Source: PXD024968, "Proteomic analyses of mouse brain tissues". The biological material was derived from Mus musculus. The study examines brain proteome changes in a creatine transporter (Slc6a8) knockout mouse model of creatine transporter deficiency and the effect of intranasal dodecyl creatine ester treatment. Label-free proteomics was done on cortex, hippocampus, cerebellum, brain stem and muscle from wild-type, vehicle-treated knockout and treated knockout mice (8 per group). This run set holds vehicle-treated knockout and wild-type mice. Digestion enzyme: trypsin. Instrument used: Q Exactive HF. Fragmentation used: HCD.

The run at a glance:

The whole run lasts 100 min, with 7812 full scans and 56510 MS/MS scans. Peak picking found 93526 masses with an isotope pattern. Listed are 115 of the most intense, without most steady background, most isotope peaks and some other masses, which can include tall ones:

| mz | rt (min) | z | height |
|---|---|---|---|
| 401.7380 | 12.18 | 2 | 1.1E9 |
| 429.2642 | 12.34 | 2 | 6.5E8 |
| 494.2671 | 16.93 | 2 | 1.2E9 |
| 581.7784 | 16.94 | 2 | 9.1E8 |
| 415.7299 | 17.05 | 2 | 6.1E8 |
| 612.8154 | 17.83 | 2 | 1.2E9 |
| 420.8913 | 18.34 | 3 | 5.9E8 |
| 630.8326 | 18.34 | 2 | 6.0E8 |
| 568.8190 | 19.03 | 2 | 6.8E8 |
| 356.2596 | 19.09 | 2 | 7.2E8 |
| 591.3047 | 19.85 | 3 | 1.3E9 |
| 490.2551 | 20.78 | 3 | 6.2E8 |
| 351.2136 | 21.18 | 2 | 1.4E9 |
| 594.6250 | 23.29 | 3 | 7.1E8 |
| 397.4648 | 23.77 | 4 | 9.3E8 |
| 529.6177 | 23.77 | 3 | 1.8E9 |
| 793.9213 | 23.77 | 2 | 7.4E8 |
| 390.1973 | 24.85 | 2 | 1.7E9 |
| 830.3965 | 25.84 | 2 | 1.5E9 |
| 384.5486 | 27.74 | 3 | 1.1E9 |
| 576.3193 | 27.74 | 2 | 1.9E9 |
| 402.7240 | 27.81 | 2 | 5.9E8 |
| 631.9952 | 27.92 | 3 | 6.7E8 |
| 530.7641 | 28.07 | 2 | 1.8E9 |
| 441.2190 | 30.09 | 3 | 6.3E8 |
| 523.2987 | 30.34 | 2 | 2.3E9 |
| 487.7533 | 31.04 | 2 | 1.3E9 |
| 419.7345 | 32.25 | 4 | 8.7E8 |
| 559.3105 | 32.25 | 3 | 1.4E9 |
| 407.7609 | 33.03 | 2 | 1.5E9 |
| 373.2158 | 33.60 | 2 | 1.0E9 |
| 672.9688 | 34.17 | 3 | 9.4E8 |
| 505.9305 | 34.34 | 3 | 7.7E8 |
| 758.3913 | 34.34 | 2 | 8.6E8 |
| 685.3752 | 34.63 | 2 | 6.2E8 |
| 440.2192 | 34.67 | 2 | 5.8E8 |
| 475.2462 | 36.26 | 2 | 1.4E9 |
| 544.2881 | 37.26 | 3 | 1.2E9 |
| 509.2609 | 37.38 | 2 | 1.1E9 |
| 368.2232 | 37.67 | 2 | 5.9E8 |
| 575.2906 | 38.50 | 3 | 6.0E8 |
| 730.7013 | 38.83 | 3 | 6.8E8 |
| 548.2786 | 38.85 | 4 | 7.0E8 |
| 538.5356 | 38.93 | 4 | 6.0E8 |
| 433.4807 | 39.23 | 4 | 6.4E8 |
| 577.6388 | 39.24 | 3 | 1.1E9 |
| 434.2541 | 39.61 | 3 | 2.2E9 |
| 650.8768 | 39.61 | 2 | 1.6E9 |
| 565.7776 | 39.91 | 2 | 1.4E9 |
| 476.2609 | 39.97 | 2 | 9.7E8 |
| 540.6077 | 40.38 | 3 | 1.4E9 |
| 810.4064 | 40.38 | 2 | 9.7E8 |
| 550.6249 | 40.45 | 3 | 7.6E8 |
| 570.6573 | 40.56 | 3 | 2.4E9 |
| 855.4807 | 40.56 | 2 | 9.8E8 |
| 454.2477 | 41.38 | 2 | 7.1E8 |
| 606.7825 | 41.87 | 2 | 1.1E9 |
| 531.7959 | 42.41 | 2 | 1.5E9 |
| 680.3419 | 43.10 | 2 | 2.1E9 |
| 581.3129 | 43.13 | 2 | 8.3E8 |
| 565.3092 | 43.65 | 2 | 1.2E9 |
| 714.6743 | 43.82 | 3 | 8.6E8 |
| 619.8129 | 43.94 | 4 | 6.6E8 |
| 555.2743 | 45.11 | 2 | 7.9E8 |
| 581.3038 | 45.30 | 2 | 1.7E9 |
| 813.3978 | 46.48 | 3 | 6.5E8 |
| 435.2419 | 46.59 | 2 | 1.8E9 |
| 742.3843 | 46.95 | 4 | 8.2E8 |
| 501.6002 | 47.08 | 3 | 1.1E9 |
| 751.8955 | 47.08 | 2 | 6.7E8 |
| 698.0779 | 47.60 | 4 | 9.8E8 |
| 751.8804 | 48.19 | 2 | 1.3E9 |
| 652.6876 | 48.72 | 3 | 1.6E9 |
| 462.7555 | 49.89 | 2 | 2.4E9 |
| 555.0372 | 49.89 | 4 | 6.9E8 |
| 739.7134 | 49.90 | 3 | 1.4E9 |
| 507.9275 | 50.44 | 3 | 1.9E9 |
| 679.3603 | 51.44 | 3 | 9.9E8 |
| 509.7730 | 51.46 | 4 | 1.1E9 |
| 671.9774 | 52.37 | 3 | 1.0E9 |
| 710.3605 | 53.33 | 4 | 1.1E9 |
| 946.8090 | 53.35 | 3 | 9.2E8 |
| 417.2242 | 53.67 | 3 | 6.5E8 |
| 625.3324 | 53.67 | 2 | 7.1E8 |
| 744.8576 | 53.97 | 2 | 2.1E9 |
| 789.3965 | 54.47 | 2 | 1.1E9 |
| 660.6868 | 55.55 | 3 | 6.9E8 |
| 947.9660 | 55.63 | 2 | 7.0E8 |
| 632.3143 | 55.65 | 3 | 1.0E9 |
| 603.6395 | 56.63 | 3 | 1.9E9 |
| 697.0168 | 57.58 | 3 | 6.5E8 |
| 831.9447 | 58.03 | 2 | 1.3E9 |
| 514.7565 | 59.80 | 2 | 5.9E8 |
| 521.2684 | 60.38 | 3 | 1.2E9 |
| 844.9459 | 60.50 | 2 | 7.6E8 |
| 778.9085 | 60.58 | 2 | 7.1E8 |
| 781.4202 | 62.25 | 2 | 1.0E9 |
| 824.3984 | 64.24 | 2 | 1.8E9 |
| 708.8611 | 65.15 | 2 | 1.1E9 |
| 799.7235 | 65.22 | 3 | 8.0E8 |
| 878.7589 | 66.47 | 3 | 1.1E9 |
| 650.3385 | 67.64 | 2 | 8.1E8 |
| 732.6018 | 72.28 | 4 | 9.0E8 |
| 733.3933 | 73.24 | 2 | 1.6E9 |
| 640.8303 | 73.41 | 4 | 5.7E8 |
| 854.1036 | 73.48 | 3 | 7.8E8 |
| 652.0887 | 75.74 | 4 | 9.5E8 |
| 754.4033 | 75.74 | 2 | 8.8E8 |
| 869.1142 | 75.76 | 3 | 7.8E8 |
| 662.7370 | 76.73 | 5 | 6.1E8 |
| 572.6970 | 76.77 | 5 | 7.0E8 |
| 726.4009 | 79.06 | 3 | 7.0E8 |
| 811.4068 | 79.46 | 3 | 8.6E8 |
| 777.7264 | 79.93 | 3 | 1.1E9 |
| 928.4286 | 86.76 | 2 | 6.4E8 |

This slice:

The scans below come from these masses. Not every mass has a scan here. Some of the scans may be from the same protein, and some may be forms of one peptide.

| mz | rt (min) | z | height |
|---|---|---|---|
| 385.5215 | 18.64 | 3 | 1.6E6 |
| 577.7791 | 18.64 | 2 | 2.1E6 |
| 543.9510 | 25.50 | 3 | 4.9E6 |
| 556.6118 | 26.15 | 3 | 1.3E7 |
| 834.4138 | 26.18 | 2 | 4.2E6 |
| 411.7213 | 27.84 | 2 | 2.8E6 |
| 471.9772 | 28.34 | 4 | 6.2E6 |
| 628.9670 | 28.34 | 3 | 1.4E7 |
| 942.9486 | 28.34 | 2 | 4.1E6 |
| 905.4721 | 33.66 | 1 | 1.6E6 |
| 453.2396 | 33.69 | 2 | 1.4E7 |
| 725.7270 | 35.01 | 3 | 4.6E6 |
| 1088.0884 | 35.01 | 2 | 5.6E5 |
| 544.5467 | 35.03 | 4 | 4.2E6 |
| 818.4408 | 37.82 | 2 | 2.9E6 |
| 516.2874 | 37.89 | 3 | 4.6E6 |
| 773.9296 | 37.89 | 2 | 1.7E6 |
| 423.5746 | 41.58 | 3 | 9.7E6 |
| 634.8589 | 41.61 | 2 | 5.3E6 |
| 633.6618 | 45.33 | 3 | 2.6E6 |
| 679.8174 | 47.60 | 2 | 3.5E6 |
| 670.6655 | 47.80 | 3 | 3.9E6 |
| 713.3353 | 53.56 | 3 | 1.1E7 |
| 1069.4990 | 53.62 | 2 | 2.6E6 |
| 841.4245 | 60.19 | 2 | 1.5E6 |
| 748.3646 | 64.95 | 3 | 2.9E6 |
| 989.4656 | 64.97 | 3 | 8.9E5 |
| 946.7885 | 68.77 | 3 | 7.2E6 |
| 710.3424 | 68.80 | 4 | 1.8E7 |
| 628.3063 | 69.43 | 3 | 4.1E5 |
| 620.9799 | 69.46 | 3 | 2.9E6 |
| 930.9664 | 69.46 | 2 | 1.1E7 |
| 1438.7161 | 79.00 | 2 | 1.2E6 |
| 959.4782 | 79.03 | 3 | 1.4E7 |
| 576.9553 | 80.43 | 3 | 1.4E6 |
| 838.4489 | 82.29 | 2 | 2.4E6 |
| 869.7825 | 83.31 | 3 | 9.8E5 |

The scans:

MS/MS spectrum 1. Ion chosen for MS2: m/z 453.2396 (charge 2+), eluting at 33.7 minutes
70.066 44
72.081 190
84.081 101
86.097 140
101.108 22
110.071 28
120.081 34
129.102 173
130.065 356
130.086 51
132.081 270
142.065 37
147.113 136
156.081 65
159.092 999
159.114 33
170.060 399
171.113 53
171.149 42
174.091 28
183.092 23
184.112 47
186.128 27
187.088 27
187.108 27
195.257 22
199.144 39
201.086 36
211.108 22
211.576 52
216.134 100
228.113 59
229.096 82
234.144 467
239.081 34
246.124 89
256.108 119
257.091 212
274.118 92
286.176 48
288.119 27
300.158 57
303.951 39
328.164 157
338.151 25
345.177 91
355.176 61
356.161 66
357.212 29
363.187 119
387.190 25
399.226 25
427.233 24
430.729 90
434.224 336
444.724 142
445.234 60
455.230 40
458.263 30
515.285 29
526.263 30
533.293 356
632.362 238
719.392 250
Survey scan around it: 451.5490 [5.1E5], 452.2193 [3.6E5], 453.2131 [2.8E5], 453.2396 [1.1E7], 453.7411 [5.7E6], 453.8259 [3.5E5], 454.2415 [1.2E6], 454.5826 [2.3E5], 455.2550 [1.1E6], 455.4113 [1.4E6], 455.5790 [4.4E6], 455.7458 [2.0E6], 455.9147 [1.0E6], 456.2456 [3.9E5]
Candidate: WSVVAESK [0.99]
Assignments: Imm-W 159.092 | y2 234.144 | y5 533.293 | y4 434.224 | y7 719.392 | y6 632.362 | Imm-V 72.081 | y1-H2O 129.102 | prec-NH3(2+) 444.724 | y1 147.113 | b2-H2O 256.108 | y3 363.187 | Imm-K-NH3 84.081 | y2-H2O 216.134 | b2 274.118 | y3-H2O 345.177 | a2 246.124 | b3-H2O 355.176 | VA internal 171.113 | y1-NH3 130.086 | SVV internal 286.176 | VV-CO internal 171.149 | VV internal 199.144 | AE internal 201.086 | SV-CO internal 159.114 | y5-H2O 515.285 | SVVA internal 357.212 | AES internal 288.119 | SV internal 187.108 | VVAE internal 399.226 | VAES internal 387.190 | Imm-K 101.108

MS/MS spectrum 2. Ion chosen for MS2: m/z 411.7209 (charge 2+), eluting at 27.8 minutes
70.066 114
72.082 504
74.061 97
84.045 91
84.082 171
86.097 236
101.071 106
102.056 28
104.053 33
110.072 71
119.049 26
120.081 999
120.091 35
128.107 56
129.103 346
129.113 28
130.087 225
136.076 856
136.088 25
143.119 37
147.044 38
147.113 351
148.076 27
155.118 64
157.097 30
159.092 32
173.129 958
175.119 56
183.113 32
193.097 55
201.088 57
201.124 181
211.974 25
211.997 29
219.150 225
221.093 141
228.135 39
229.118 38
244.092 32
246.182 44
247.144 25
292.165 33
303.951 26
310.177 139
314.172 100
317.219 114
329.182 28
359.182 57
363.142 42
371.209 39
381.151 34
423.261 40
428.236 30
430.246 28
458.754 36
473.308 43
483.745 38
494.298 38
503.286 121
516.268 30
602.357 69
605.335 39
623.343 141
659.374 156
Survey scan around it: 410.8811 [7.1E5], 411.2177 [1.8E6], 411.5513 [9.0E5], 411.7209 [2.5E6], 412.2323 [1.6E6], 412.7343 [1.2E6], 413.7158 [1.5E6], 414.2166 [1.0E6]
Candidate: YGVGEGLK [0.99]
Assignments: Imm-Y 136.076 | Imm-V 72.082 | y1 147.113 | y1-H2O 129.103 | Imm-L/I 86.097 | y1-NH3 130.087 | Imm-K-NH3 84.082 | y7 659.374 | b2 221.093 | y5 503.286 | y3 317.219 | Imm-E-H2O 84.045 | y6 602.357 | a2 193.097 | a3 292.165 | GEG internal 244.092 | Imm-E 102.056

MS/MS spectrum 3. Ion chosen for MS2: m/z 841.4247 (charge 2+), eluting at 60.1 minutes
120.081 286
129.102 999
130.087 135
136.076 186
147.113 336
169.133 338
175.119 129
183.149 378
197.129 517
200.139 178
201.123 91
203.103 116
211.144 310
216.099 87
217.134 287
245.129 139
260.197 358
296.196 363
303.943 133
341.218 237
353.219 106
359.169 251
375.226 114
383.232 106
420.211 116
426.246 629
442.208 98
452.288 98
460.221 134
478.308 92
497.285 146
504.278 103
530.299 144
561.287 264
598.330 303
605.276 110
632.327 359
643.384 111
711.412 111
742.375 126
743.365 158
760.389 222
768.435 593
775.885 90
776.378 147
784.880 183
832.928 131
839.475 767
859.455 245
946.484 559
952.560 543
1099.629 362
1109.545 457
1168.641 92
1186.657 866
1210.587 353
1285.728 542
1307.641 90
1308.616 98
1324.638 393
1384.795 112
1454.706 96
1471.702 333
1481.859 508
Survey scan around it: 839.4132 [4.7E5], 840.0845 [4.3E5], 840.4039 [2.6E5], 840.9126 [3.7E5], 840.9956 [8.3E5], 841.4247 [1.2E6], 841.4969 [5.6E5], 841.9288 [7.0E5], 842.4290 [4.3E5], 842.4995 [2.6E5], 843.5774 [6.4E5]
Candidate: LPFNTYSVQAGEDLK [0.99]
Assignments: y1-H2O 129.102 | y9 946.484 | y10 1109.545 | y12 1324.638 | a2 183.149 | y6 632.327 | y2 260.197 | y11 1210.587 | y1 147.113 | y13 1471.702 | b2 211.144 | Imm-F 120.081 | y5 561.287 | PFN internal 359.169 | y8 859.455 | y7 760.389 | Imm-Y 136.076 | y14(2+) 784.880 | y7-NH3 743.365 | y14-NH3(2+) 776.378 | y1-NH3 130.087 | PFNT internal 460.221 | prec-NH3(2+) 832.928 | y7-H2O 742.375 | y3 375.226 | y13-NH3 1454.706 | b12 1307.641 | y14-H2O(2+) 775.885
Probable second peptide in the scan: AKPVVSFIAGITAPPGR (2+, m/z 840.99): y1 175.119 | b2 200.139 | y4 426.246 | y5 497.285 | y6 598.330 | y7 711.412 | y8 768.435 | y9 839.475 | y10 952.560 | y11 1099.629 | y12 1186.657 | y13 1285.728 | y14 1384.795

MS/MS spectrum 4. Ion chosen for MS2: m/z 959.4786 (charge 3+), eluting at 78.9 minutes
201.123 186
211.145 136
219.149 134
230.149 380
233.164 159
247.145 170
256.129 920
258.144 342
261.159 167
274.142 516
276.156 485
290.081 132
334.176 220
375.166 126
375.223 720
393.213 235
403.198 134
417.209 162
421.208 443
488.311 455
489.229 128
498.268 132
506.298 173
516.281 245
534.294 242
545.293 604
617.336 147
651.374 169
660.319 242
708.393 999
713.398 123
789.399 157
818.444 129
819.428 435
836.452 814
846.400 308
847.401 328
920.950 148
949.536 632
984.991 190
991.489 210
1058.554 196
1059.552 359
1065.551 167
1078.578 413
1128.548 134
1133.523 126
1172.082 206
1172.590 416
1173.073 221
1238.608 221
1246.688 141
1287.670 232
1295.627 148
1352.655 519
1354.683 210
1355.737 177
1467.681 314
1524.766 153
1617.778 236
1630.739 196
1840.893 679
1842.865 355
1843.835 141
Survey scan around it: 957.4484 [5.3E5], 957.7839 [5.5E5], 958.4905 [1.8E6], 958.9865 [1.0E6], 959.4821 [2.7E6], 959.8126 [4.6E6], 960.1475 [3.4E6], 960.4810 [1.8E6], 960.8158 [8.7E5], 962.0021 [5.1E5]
Candidate: SSVFLSWTKPIYDGGC[+57.0215]EIQGYIVEK [0.99]
Assignments: y6 708.393 | b3-H2O 256.129 | y7 836.452 | y3 375.223 | y16 1840.893 | y8 949.536 | y12 1352.655 | b3 274.142 | y2 276.156 | y4 488.311 | b4 421.208 | y7-NH3 819.428 | y20(2+) 13C 1172.590 | y9 1078.578 | TK internal 230.149 | y2-H2O 258.144 | y13 1467.681 | b5-H2O 516.281 | b5 534.294 | a4 393.213 | y10 1238.608 | SVF internal 334.176 | y20(2+) 1172.082 | y14 1630.739 | y17(2+) 984.991 | a5 506.298 | VF internal 247.145 | y5 651.374 | FL internal 261.159 | FL-CO internal 233.164 | b7-H2O 789.399 | b13 1524.766 | y11 1295.627 | y16(2+) 920.950 | b11 1246.688 | PI internal 211.145 | b4-H2O 403.198 | y19(2+) 1128.548 | VF-CO internal 219.149 | C[+57.0215]E internal 290.081 | y7-H2O 818.444 | SWT internal 375.166
Probable second peptide in the scan: ISVGSDADLVIWDPDSVK (2+, m/z 958.48): b2 201.123 | y5 545.293 | y6 660.319 | y7 846.400 | y9 1058.554

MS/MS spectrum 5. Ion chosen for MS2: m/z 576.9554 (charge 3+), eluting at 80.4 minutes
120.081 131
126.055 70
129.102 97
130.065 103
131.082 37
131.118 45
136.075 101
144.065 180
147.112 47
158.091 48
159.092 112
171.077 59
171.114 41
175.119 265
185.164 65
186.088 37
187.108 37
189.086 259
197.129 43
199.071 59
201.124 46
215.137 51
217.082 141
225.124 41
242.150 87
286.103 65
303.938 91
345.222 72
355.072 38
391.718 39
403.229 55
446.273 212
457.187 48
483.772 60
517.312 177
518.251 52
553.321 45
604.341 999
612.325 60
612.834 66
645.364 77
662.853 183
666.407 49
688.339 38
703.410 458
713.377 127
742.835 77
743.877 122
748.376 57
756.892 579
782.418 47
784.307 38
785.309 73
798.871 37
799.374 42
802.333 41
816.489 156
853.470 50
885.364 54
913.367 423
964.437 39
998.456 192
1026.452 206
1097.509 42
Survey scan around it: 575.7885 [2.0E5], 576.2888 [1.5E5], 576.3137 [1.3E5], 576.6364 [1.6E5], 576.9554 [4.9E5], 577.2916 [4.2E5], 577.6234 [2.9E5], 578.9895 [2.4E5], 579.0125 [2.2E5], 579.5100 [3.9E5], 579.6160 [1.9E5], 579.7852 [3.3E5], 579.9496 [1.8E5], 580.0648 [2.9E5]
Candidate: unassigned

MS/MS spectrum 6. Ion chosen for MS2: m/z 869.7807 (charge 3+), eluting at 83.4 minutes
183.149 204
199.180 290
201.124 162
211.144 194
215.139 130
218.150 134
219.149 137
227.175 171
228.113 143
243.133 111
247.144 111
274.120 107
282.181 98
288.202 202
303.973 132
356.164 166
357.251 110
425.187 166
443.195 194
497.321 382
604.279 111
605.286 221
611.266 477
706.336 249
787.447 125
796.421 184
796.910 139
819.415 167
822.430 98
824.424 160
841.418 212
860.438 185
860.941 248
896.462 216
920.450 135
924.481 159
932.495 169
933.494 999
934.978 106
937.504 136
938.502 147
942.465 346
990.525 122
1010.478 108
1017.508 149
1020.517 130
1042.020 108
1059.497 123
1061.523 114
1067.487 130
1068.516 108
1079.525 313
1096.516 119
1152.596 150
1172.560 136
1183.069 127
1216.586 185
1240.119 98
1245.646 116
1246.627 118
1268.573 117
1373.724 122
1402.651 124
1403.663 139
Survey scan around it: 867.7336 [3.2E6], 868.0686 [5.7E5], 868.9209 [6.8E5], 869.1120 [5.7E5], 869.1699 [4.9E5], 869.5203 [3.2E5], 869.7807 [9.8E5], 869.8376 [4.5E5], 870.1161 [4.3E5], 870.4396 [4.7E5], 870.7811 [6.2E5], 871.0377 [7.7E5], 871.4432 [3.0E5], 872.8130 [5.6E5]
Candidate: C[+39.9949]VLSWLPPLDDGGAKIDHYIVQK [0.40]
Assignments: y17(2+) 933.494 | b5-H2O 611.266 | b4 443.195 | b3 356.164 | b4-H2O 425.187 | y17-H2O(2+) 924.481 | y6 787.447

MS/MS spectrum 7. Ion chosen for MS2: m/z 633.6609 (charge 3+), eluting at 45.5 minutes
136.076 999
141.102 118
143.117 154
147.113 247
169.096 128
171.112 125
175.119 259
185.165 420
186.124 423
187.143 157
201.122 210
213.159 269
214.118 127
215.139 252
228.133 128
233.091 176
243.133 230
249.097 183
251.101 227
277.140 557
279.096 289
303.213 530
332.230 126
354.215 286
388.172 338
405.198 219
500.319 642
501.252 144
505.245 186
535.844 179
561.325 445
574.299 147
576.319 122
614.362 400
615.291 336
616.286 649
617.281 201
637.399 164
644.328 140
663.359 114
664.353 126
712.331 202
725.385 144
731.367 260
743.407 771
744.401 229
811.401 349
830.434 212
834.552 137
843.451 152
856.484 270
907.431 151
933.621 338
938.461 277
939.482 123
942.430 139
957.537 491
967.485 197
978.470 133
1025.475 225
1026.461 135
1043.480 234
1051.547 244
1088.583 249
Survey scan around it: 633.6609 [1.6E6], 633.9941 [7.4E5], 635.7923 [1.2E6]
Candidate: YDTGKFVMTIENPAGKK [0.99]
Assignments: Imm-Y 136.076 | y7 743.407 | y5 500.319 | y9 957.537 | y6 614.362 | b7 811.401 | b2 279.096 | PAGK internal 354.215 | y8 856.484 | y10 1088.583 | y1 147.113 | b9 1043.480 | a2 251.101 | b9-H2O 1025.475 | b6 712.331 | y7-H2O 725.385 | b8 942.430 | b9-NH3 1026.461 | y3 332.230

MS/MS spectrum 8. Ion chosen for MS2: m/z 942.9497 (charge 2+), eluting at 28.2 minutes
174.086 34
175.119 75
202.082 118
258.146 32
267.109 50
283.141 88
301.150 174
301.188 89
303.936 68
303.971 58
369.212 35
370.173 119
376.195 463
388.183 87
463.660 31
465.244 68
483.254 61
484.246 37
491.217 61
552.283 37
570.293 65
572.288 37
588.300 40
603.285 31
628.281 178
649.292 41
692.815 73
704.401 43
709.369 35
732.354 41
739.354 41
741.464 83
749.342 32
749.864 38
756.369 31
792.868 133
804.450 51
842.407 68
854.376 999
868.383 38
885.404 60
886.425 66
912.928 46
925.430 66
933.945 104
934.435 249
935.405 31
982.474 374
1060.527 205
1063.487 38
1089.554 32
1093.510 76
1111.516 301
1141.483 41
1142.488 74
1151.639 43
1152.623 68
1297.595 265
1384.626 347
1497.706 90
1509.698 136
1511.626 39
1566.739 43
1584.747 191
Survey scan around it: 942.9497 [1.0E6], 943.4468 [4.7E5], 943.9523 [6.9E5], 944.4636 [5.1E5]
Candidate: NSVSLSWEKPEHDGGSR [0.99]
Assignments: y8 854.376 | y4 376.195 | y9 982.474 | y12 1384.626 | y10 1111.516 | y11 1297.595 | prec-NH3(2+) 934.435 | y14 1584.747 | y6 628.281 | b3 301.150 | b13 1509.698 | y14(2+) 792.868 | b4-H2O 370.173 | b2 202.082 | prec-H2O(2+) 933.945 | y13 1497.706 | b3-H2O 283.141 | b4 388.183 | y10-H2O 1093.510 | y1 175.119 | y12(2+) 692.815 | y15(2+) 842.407 | b6-H2O 570.293 | b5-H2O 483.254 | y5 491.217 | b8-H2O 885.404 | EH internal 267.109 | b14 1566.739 | b6 588.300 | b5-NH3 484.246 | a2 174.086 | EK internal 258.146 | b7-H2O 756.369

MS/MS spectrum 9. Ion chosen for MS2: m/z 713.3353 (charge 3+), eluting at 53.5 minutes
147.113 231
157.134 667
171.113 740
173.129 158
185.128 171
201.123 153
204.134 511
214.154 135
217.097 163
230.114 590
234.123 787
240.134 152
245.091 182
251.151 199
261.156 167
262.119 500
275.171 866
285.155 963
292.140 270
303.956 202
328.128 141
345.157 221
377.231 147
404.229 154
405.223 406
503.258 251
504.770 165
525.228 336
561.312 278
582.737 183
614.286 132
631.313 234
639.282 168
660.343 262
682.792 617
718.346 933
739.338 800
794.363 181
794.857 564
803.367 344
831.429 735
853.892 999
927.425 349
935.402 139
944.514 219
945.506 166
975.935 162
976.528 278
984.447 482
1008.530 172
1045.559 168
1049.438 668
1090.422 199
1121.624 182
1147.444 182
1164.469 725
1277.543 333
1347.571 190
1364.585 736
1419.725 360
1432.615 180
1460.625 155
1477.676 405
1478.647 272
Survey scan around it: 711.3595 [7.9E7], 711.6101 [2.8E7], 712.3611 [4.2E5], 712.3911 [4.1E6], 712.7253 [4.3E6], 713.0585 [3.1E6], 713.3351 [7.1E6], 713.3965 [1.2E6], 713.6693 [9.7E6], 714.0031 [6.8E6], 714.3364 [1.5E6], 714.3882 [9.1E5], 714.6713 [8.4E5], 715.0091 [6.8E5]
Candidate: GINFTQLSIDNC[+57.0215]DRNDAGK [0.99]
Assignments: y15(2+) 853.892 | b3 285.155 | y3 275.171 | y13(2+) 739.338 | NF-CO internal 234.123 | b2 171.113 | y12 1364.585 | y10 1164.469 | y9 1049.438 | y12(2+) 682.792 | TQ internal 230.114 | y14-NH3(2+) 794.857 | y2 204.134 | NF internal 262.119 | y17(2+) 984.447 | y13 1477.676 | y16(2+) 927.425 | y14(2+) 803.367 | y9(2+) 525.228 | y11 1277.543 | b13 1478.647 | y6 660.343 | y1 147.113 | y10(2+) 582.737 | y10-NH3 1147.444 | y14-H2O(2+) 794.363 | y11(2+) 639.282 | y17-NH3(2+) 975.935 | LS-CO internal 173.129 | LS internal 201.123 | y8 935.402

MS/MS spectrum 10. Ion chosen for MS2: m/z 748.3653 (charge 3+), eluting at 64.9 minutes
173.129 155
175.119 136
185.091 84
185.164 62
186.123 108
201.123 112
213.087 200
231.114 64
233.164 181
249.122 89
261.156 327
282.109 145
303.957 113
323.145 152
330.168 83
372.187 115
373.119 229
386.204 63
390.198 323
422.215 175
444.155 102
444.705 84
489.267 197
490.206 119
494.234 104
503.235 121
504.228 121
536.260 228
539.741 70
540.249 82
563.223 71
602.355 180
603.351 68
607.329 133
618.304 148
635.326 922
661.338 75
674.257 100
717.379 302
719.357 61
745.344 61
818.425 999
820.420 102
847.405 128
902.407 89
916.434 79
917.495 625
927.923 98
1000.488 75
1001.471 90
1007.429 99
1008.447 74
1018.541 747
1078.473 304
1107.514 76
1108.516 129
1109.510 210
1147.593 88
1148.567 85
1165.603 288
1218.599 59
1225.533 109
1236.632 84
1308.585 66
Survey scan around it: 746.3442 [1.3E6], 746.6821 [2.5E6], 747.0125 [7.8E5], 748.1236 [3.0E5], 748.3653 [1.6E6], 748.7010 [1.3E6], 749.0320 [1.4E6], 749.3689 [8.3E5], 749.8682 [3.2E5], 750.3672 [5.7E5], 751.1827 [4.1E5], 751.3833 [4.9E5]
Candidate: ANHVNVPDC[+57.0215]AFTVTDLVEGGK [0.99]
Assignments: y8 818.425 | b6 635.326 | y10 1018.541 | y9 917.495 | y3 261.156 | y4 390.198 | b10 1078.473 | y7 717.379 | y11 1165.603 | PDC[+57.0215] internal 373.119 | b5 536.260 | PD internal 213.087 | y5 489.267 | y6 602.355 | b4 422.215 | TV-CO internal 173.129 | b3 323.145 | b6-NH3 618.304 | a6 607.329 | b8 847.405 | y4-H2O 372.187 | TV internal 201.123 | b11 1225.533 | y2-H2O 186.123 | PDC[+57.0215]A internal 444.155 | b9 1007.429 | FT internal 249.122 | y11-H2O 1147.593 | PD-CO internal 185.091 | TDL internal 330.168 | b10(2+) 539.741 | b12-H2O 1308.585 | FT-H2O internal 231.114

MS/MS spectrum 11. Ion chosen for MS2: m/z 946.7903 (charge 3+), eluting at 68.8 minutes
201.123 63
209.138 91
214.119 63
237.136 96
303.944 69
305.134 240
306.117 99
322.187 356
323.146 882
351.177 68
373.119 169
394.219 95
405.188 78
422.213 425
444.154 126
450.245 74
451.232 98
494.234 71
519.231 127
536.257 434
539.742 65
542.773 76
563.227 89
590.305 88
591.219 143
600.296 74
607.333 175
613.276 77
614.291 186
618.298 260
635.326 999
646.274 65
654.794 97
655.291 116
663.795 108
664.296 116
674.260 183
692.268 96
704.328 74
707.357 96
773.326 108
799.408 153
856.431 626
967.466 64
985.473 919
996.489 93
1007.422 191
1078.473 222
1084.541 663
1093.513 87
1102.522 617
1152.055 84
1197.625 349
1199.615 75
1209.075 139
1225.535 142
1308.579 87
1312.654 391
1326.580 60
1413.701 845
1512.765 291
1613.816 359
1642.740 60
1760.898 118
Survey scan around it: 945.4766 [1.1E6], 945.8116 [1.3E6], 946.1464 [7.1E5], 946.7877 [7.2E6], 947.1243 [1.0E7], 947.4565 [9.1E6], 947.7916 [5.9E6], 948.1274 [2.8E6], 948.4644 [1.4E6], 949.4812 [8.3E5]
Compared with scan 10, this peptide measures about 595.27 Da heavier. Recurring here: scan 10's b3, b4, b5, b6, b9, b10, b10(2+) and b11. Moved by the same mass: that scan's y3 to 856.431 (y7 here), y4 to 985.473 (y8 here), y5 to 1084.541 (y9 here), y6 to 1197.625 (y10 here), y7 to 1312.654 (y11 here).
Candidate: ANHVNVPDC[+57.0215]AFTVTDLVEGGKYEFR [0.99]
Assignments: b6 635.326 | y8 985.473 | b3 323.146 | y12 1413.701 | y9 1084.541 | y7 856.431 | y19(2+) 1102.522 | b5 536.257 | b4 422.213 | y11 1312.654 | y14 1613.816 | y2 322.187 | y10 1197.625 | y13 1512.765 | b6-NH3 618.298 | b3-H2O 305.134 | b10 1078.473 | b9 1007.422 | y4 614.291 | a6 607.333 | PDC[+57.0215] internal 373.119 | y6 799.408 | PDC[+57.0215]AF internal 591.219 | b11 1225.535 | y21(2+) 1209.075 | b5-NH3 519.231 | PDC[+57.0215]A internal 444.154 | y15 1760.898 | b12-NH3(2+) 655.291 | b12(2+) 13C 664.296 | b12(2+) 663.795 | b3-NH3 306.117 | y3 451.232 | b12-H2O(2+) 654.794 | PDC[+57.0215]AFT internal 692.268 | HV internal 237.136 | y12(2+) 707.357 | a4 394.219 | y17(2+) 996.489 | HV-CO internal 209.138 | y10-H2O(2+) 590.305 | b12-H2O 1308.579 | y19-H2O(2+) 1093.513 | y20(2+) 1152.055 | b4-NH3 405.188 | b11(2+) 613.276 | y9(2+) 542.773 | HVNV internal 450.245 | b13-H2O(2+) 704.328 | NHV internal 351.177 | b10(2+) 539.742 | y8-H2O 967.466 | TV internal 201.123 | VN internal 214.119 | b12 1326.580

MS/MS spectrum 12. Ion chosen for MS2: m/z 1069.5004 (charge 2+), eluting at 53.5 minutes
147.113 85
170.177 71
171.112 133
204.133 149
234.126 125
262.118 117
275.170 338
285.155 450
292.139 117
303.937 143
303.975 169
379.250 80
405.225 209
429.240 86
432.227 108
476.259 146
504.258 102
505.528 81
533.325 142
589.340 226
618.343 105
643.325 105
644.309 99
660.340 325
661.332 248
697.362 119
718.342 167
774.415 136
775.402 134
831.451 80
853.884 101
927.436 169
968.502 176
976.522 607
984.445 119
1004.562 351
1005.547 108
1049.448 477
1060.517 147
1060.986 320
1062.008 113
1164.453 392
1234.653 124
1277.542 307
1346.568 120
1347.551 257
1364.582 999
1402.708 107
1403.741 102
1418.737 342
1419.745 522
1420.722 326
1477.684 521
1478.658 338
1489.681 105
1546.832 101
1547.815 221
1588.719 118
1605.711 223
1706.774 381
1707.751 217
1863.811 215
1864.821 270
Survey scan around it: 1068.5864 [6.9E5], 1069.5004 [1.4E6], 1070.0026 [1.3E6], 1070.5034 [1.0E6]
Same neutral mass as scan 9, in a different charge state and at about the same time. The peaks in common include that scan's y9, y10, y11, y12, y13, y15(2+), y16(2+) and y17(2+).
Candidate: GINFTQLSIDNC[+57.0215]DRNDAGK [0.99]
Assignments: y12 1364.582 | y13 1477.684 | y9 1049.448 | b3 285.155 | y10 1164.453 | y15 1706.774 | b13 1478.658 | y3 275.170 | y6 660.340 | prec-NH3(2+) 1060.986 | y11 1277.542 | b16 13C 1864.821 | y12-NH3 1347.551 | b6 661.332 | y14 1605.711 | b16 1863.811 | y16(2+) 927.436 | y2 204.133 | b7 774.415 | b2 171.112 | y12-H2O 1346.568 | y17(2+) 984.445 | y14-NH3 1588.719 | NF internal 262.118 | b4 432.227 | b6-H2O 643.325 | y15(2+) 853.884 | b6-NH3 644.309 | y1 147.113

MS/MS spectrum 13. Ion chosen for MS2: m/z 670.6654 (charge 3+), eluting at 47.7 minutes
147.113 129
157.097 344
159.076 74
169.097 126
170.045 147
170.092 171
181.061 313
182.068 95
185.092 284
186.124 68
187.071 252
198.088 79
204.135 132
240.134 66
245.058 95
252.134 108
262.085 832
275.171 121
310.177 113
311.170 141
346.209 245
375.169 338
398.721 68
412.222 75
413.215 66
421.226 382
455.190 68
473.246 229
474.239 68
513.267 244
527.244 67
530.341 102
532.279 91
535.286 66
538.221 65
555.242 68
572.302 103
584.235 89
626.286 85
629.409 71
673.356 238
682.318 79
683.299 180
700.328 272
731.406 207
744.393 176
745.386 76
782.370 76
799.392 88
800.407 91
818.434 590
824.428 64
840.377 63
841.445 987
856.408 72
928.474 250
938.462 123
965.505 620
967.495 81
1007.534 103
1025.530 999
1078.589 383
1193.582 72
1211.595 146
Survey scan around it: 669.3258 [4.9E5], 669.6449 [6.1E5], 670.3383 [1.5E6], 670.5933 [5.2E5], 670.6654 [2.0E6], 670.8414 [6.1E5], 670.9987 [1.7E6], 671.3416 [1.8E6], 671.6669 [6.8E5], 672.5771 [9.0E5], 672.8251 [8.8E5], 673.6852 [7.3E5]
Candidate: VSAENAAGVGEPSPATVYYK [0.99]
Assignments: y9 1025.530 | y7 841.445 | y7(2+) 421.226 | GV internal 157.097 | PS internal 185.092 | b8 700.328 | GE internal 187.071 | y8 928.474 | y9(2+) 513.267 | y5 673.356 | y3 473.246 | b8-NH3 683.299 | y6 744.393 | y11 1211.595 | y1 147.113 | b2-H2O 169.097 | y2 310.177 | y9-H2O 1007.534 | y4 572.302 | PATVY internal 532.279 | b9 799.392 | b7-NH3 626.286 | b8-H2O 682.318 | b9-NH3 782.370 | y7-H2O(2+) 412.222 | SA internal 159.076 | b10 856.408 | y11-H2O 1193.582 | b6-NH3 555.242 | b3-H2O 240.134 | y7-NH3 824.428
Probable second peptide in the scan: NM[+15.9949]LFSGTNIAAGK (2+, m/z 670.34): y2 204.135 | b2 262.085 | y3 275.171 | y4 346.209 | b3 375.169 | y8 731.406 | y9 818.434 | y10 965.505 | y11 1078.589

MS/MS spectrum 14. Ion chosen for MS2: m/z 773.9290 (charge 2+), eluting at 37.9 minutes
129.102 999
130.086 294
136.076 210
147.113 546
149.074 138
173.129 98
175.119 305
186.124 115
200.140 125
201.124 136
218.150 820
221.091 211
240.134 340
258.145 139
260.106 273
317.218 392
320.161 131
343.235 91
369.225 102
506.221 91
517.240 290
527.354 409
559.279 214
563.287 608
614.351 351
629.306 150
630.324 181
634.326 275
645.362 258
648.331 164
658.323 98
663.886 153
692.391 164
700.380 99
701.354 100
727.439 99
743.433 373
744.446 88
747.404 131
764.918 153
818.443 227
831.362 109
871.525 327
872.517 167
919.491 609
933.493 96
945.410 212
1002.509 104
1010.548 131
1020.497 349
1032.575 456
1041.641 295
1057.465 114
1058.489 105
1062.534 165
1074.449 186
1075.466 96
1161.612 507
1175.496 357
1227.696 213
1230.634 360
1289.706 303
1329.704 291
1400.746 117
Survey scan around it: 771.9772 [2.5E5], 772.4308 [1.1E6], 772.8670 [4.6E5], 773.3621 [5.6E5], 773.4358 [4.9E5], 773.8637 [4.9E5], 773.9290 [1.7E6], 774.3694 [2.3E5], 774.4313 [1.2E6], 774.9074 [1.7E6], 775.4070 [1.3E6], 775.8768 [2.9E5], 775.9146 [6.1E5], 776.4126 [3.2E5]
Against scan 2, this peptide measures about 724.42 Da heavier. The peaks in common include scan 2's b2 and y1. Moved by the same mass: scan 2's y3 to 1041.641 (y10 here), y5 to 1227.696 (y12 here).
Candidate: YGVGEGLKSEPIVAK [0.99]
Assignments: y1-H2O 129.102 | y2 218.150 | y1 147.113 | y5 527.354 | y3 317.218 | y7 743.433 | b12 1230.634 | y12(2+) 614.351 | b10 1020.497 | y8 871.525 | y10 1041.641 | y1-NH3 130.086 | b13 1329.704 | b11(2+) 559.279 | y12 1227.696 | b2 221.091 | Imm-Y 136.076 | y14(2+) 692.391 | prec-H2O(2+) 764.918 | y13(2+) 663.886 | y2-NH3 201.124 | b3 320.161 | y2-H2O 200.140 | b14 1400.746 | b7-H2O 658.323 | b5 506.221
Probable second peptide in the scan: MQKEITALAPSTMK (2+, m/z 774.91): b2 260.106 | b4 517.240 | y5 563.287 | b5 630.324 | y6 634.326 | y7 747.404 | y8 818.443 | y9 919.491 | y10 1032.575 | y11 1161.612 | y12 1289.706

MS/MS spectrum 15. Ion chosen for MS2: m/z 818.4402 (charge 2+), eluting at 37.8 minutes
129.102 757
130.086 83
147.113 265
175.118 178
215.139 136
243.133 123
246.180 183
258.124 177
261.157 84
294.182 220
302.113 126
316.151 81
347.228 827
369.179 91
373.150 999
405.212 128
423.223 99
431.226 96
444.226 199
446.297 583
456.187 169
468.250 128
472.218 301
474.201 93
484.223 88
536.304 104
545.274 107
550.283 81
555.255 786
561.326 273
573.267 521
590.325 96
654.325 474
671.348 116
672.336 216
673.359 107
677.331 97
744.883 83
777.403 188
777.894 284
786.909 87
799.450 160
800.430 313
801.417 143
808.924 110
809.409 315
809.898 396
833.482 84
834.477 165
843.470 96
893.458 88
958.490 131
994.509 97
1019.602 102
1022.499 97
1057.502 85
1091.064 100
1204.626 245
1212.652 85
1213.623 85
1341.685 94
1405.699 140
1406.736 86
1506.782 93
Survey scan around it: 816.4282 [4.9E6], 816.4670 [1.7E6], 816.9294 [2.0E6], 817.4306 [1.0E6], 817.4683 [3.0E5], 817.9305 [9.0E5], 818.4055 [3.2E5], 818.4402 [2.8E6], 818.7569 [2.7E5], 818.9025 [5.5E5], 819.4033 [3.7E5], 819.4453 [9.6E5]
Candidate: KTGGSPITGYHIEFK via the M+1 peak [0.90]
Assignments: y1-H2O 129.102 | prec-NH3(2+) 809.409 | y1 147.113 | y10 1204.626 | y2 294.182 | y13 1405.699 | y3-H2O 405.212 | b13(2+) 671.348 | prec-H2O(2+) 808.924 | y5 673.359 | y4 536.304 | y3 423.223 | y8 994.509 | b5 431.226 | b13 1341.685 | y14 1506.782 | y7 893.458 | b12 1212.652 | b14(2+) 744.883 | y1-NH3 130.086 | b11(2+) 550.283

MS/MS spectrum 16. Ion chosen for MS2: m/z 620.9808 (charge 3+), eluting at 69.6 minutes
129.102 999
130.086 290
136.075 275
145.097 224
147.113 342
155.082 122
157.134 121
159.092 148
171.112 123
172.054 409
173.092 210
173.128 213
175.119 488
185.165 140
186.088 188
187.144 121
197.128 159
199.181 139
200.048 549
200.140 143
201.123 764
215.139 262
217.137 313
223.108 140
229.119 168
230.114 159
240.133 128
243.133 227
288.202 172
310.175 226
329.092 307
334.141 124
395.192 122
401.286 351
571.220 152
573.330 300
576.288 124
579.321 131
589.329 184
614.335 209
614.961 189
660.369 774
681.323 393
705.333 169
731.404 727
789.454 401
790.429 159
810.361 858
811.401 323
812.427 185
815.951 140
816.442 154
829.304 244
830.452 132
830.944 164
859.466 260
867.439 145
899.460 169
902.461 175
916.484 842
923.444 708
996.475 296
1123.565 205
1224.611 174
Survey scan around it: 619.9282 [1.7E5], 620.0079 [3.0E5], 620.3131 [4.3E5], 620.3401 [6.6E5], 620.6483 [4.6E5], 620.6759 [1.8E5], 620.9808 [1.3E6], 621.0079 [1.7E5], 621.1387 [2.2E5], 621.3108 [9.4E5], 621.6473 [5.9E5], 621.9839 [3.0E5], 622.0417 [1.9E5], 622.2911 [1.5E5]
Candidate: ATSYTITSLIENQEYK [0.99]
Assignments: y1-H2O 129.102 | y6 810.361 | y7 923.444 | y5 681.323 | y1 147.113 | y1-NH3 130.086 | Imm-Y 136.075 | y2 310.175 | a2 145.097 | b2 173.092 | y9 1123.565 | y10 1224.611 | b2-H2O 155.082

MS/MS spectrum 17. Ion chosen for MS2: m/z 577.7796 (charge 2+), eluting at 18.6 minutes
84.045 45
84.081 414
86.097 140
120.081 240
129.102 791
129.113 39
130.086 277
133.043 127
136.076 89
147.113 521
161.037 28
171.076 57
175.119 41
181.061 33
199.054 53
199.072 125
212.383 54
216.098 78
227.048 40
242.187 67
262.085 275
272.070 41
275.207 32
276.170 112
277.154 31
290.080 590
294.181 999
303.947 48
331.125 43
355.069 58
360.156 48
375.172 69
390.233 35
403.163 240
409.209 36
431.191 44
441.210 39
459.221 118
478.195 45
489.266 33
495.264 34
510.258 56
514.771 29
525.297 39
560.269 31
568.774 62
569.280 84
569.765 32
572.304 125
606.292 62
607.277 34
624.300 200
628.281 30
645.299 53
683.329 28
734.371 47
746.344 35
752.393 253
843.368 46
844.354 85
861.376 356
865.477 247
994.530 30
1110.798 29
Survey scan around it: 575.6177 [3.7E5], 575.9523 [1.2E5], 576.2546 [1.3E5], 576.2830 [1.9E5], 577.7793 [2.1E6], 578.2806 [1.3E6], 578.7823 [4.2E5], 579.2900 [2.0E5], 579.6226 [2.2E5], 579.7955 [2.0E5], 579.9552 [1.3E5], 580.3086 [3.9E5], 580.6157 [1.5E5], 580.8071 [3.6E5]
Candidate: C[+57.0215]EIKNTDFK [0.99]
Assignments: y2 294.181 | y1-H2O 129.102 | b2 290.080 | y1 147.113 | Imm-K-NH3 84.081 | b7 861.376 | y1-NH3 130.086 | a2 262.085 | y6 752.393 | y7 865.477 | b3 403.163 | Imm-F 120.081 | y5 624.300 | Imm-L/I 86.097 | a1 133.043 | KNTD internal 459.221 | y2-H2O 276.170 | b7-NH3 844.354 | prec-H2O(2+) 13C 569.280 | NT internal 216.098 | a3 375.172 | IK internal 242.187 | y5-H2O 606.292 | prec-H2O(2+) 568.774 | y4 510.258 | b5 645.299 | b7-H2O 843.368 | Imm-E-H2O 84.045 | NTDF internal 478.195 | b7(2+) 431.191 | NTD internal 331.125 | b2-H2O 272.070 | y3 409.209 | b6 746.344 | y5-NH3 607.277 | y2-NH3 277.154 | b5-NH3 628.281 | y8 994.530

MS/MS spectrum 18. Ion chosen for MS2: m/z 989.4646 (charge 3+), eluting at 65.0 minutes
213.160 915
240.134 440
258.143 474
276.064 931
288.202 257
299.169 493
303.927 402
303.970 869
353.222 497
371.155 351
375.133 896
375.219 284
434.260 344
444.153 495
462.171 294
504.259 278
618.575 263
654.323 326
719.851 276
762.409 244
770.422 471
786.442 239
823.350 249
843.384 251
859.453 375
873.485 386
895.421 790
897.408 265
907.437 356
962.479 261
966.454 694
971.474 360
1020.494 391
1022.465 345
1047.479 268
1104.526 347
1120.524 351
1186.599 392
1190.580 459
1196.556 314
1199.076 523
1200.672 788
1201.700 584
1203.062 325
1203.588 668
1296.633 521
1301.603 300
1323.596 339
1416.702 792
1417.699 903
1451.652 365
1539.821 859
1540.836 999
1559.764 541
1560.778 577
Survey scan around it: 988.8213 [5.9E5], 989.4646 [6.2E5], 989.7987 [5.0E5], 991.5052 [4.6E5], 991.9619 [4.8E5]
Candidate: C[+57.0215]DVSVGEWTMC[+57.0215]TPPTGINKTNLEVEK via the M+1 peak [0.90]
Assignments: y14 13C 1540.836 | b2 276.064 | b3 375.133 | y14 1539.821 | b4-H2O 444.153 | y2-H2O 258.143 | y14(2+) 770.422 | y21(2+) 1203.062 | b4 462.171 | y3 375.219 | y4 504.259

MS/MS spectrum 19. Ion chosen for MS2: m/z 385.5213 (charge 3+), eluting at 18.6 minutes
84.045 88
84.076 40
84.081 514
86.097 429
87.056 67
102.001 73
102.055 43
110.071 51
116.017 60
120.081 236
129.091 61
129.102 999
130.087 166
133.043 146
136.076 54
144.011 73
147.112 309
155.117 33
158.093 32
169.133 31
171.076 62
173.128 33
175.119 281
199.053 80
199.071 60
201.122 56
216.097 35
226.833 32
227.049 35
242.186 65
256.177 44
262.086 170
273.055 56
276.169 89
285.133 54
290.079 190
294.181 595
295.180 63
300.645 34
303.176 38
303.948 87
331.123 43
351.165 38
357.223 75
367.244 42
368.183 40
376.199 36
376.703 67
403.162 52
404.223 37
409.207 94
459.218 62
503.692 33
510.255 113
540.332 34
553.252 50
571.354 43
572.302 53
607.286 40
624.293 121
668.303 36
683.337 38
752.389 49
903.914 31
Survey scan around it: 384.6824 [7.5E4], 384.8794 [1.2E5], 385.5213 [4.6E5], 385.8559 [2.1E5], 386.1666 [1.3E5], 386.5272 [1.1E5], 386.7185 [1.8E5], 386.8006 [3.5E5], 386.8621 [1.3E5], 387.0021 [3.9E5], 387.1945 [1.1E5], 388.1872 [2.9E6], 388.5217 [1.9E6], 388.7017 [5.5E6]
Same neutral mass as scan 17, in a different charge state and at about the same time. Recurring here: that scan's b2, b3, y1, y2, y3, y4, y5 and y6.
Candidate: C[+57.0215]EIKNTDFK [0.99]
Assignments: y1-H2O 129.102 | y2 294.181 | Imm-K-NH3 84.081 | Imm-L/I 86.097 | y1 147.112 | Imm-F 120.081 | b2 290.079 | a2 262.086 | y1-NH3 130.087 | a1 133.043 | y5 624.293 | y4 510.255 | y3 409.207 | y2-H2O 276.169 | Imm-E-H2O 84.045 | y6(2+) 376.703 | Imm-N 87.056 | IK internal 242.186 | KNTD internal 459.218 | b3 403.162 | y6 752.389 | Imm-E 102.055 | NTD internal 331.123 | y6-NH3(2+) 368.183 | NT internal 216.097

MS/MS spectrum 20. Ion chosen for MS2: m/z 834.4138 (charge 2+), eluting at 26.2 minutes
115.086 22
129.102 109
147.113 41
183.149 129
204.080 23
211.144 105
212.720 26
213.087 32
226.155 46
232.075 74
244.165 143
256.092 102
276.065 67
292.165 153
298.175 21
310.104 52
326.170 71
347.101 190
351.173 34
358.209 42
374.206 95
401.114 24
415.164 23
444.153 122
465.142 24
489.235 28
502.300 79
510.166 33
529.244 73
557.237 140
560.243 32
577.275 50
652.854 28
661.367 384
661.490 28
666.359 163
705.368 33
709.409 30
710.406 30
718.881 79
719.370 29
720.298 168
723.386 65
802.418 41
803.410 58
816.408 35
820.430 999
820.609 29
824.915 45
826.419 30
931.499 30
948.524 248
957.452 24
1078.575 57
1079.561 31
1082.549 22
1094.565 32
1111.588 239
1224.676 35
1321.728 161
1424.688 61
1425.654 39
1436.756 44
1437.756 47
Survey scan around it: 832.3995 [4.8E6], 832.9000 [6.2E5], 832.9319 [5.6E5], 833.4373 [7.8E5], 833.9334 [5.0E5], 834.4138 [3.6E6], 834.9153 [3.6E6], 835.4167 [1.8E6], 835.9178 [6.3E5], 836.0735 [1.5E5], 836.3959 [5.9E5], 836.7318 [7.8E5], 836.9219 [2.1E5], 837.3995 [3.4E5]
Candidate: AC[+57.0215]DPIYKPGPPNNPK [0.99]
Assignments: y8 820.430 | y12(2+) 661.367 | y9 948.524 | y10 1111.588 | b3 347.101 | b6 720.298 | y6 666.359 | y12 1321.728 | YK internal 292.165 | y2 244.165 | b5 557.237 | PI-CO internal 183.149 | b4 444.153 | y1-H2O 129.102 | PI internal 211.144 | PIY internal 374.206 | y13(2+) 718.881 | PIYK internal 502.300 | b2 232.075 | a5 529.244 | DPI internal 326.170 | C[+57.0215]D internal 276.065 | y8-NH3 803.410 | PGPPNN internal 577.275 | y13 13C 1437.756 | y2-H2O 226.155 | y13 1436.756 | y3 358.209 | y1 147.113 | y11 1224.676 | DP internal 213.087 | y10-NH3 1094.565 | y9-NH3 931.499 | y12-NH3(2+) 652.854 | DPIY internal 489.235 | a2 204.080

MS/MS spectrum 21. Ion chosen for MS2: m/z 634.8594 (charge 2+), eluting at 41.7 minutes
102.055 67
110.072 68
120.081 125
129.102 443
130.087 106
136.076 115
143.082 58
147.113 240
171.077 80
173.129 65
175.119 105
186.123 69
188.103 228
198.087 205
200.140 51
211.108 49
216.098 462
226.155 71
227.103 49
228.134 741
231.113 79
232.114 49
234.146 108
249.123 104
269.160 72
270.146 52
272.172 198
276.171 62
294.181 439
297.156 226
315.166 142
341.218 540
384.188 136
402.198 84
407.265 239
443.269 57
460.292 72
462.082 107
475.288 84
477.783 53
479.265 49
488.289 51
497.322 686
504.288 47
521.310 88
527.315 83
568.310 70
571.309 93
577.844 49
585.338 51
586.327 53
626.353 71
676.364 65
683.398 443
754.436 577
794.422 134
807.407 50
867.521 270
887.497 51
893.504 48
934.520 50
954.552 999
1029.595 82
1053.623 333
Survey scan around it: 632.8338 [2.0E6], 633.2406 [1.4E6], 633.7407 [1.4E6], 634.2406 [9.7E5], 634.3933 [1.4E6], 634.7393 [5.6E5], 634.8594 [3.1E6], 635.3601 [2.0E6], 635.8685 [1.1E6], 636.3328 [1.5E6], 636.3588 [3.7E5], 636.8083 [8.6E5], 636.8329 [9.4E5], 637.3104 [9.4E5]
Candidate: NTVSLAWPKPR [0.99]
Assignments: y8 954.552 | y4 497.322 | y6 754.436 | b2 216.098 | y5 683.398 | y9 1053.623 | y7 867.521 | a2 188.103 | b3-H2O 297.156 | b2-H2O 198.087 | y2 272.172 | b3 315.166 | b4-H2O 384.188 | y1 175.119 | b4 402.198 | y9(2+) 527.315 | PK internal 226.155 | prec-NH3(2+) 626.353 | b6-H2O 568.310 | b6 586.327 | y8(2+) 477.783 | y10(2+) 577.844

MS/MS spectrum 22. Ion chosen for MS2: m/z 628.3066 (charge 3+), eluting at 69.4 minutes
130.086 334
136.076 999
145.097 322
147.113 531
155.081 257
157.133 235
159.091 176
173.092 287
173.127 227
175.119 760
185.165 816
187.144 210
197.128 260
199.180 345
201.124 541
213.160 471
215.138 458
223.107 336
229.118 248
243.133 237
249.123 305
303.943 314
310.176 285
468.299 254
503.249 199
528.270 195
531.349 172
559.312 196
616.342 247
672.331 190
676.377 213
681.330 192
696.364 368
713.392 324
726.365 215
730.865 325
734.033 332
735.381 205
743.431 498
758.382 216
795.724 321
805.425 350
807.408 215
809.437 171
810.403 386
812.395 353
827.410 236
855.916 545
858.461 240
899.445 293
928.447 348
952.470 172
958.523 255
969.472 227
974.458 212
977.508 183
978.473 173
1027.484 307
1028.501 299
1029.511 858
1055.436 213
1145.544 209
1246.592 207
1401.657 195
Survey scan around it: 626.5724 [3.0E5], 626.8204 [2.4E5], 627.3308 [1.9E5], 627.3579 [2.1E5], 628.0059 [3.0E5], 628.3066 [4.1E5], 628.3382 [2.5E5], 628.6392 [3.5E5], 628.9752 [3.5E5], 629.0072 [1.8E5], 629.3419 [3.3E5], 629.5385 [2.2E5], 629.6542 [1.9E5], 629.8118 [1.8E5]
Relative to scan 16, this peptide measures about 21.98 Da heavier. The peaks in common include that scan's b2, y1 and y2. Moved by the same mass: that scan's y9 to 1145.544, y10 to 1246.592.
Candidate: ATSYTITSLIENQEYK + a sodium ion in place of a proton (+21.982 Da) (site open) [0.90]
Assignments: Imm-Y 136.076 | y14(2+) 855.916 | y1 147.113 | y13(2+) 812.395 | y1-NH3 130.086 | y12(2+) 730.865 | a2 145.097 | b2 173.092 | y2 310.176 | b2-H2O 155.081 | y9 1145.544 | y10 1246.592

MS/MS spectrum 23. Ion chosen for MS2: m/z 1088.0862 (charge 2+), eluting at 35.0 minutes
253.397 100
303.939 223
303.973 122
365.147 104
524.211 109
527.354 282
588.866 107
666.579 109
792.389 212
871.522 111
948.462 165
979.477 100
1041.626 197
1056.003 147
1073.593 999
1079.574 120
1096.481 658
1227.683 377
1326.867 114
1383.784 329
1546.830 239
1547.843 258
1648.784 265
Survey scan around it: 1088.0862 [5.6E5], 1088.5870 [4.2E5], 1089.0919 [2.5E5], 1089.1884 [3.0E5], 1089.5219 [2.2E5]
Relative to scan 14, the neutral mass is about 628.31 Da heavier. Shared peaks include scan 14's y5, y8, y10 and y12. Moved by the same mass: that scan's b3 to 948.462 (b9 here).
Candidate: VSAENKYGVGEGLKSEPIVAK [0.90]
Assignments: y12 1227.683 | y14 1383.784 | y5 527.354 | y15 13C 1547.843 | y15 1546.830 | b7 792.389 | y10 1041.626 | b9 948.462 | prec-NH3(2+) 1079.574 | y8 871.522

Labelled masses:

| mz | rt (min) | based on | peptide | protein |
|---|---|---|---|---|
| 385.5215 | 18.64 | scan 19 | C[+57.0215]EIKNTDFK | Ttn |
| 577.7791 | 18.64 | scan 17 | C[+57.0215]EIKNTDFK | Ttn |
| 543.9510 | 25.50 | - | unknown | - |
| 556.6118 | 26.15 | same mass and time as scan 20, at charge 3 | AC[+57.0215]DPIYKPGPPNNPK | Ttn |
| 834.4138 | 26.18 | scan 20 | AC[+57.0215]DPIYKPGPPNNPK | Ttn |
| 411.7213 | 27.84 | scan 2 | YGVGEGLK | Ttn |
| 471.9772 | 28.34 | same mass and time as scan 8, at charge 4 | NSVSLSWEKPEHDGGSR | Ttn |
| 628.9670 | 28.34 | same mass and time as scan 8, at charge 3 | NSVSLSWEKPEHDGGSR | Ttn |
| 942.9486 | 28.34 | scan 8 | NSVSLSWEKPEHDGGSR | Ttn |
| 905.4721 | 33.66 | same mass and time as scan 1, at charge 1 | WSVVAESK | Ttn |
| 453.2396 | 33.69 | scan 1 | WSVVAESK | Ttn |
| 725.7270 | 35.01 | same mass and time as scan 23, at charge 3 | VSAENKYGVGEGLKSEPIVAK | Ttn |
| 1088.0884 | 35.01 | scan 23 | VSAENKYGVGEGLKSEPIVAK | Ttn |
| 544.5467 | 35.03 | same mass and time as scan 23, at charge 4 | VSAENKYGVGEGLKSEPIVAK | Ttn |
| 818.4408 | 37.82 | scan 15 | KTGGSPITGYHIEFK via the M+1 peak | Ttn |
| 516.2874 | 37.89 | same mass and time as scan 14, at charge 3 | YGVGEGLKSEPIVAK | Ttn |
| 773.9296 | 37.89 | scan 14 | YGVGEGLKSEPIVAK | Ttn |
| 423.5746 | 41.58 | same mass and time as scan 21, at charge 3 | NTVSLAWPKPR | Ttn |
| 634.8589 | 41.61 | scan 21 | NTVSLAWPKPR | Ttn |
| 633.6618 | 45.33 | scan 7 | YDTGKFVMTIENPAGKK | Ttn |
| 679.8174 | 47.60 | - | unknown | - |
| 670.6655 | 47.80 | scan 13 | VSAENAAGVGEPSPATVYYK | Ttn |
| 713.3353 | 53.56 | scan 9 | GINFTQLSIDNC[+57.0215]DRNDAGK | Ttn |
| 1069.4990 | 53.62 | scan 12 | GINFTQLSIDNC[+57.0215]DRNDAGK | Ttn |
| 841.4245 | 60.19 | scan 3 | LPFNTYSVQAGEDLK | Ttn |
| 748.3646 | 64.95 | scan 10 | ANHVNVPDC[+57.0215]AFTVTDLVEGGK | Ttn |
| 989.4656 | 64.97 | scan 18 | C[+57.0215]DVSVGEWTMC[+57.0215]TPPTGINKTNLEVEK via the M+1 peak | Ttn |
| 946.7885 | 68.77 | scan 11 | ANHVNVPDC[+57.0215]AFTVTDLVEGGKYEFR | Ttn |
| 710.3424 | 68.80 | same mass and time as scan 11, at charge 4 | ANHVNVPDC[+57.0215]AFTVTDLVEGGKYEFR | Ttn |
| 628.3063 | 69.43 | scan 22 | ATSYTITSLIENQEYK with a sodium ion in place of a proton (+21.982 Da) (unlocalised) | Ttn |
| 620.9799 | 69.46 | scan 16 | ATSYTITSLIENQEYK | Ttn |
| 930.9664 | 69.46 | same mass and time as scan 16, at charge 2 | ATSYTITSLIENQEYK | Ttn |
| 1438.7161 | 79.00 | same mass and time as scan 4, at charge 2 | SSVFLSWTKPIYDGGC[+57.0215]EIQGYIVEK | Ttn |
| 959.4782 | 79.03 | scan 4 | SSVFLSWTKPIYDGGC[+57.0215]EIQGYIVEK | Ttn |
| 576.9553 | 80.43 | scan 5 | unknown | - |
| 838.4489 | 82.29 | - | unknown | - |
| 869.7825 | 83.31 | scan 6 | C[+39.9949]VLSWLPPLDDGGAKIDHYIVQK (only a guess) | Ttn, if the peptide is right |

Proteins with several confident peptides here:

- Scans 1, 2, 3, 4, 7, 8, 9, 10, 11, 12, 13, 14, 15, 16, 17, 18, 19, 20, 21, 22 and 23: 18 peptides of Titin (Ttn, A2ASS6). These scans cover residues 21939-21959, 21990-22004, 22112-22136, 22629-22645, 22768-22778, 23602-23617, 23852-23868, 24620-24634, 24641-24691, 25461-25469, 25682-25701, 25863-25881, 26048-26055 and 26105-26119 of its 35213 residues. Scan 6 may belong here too.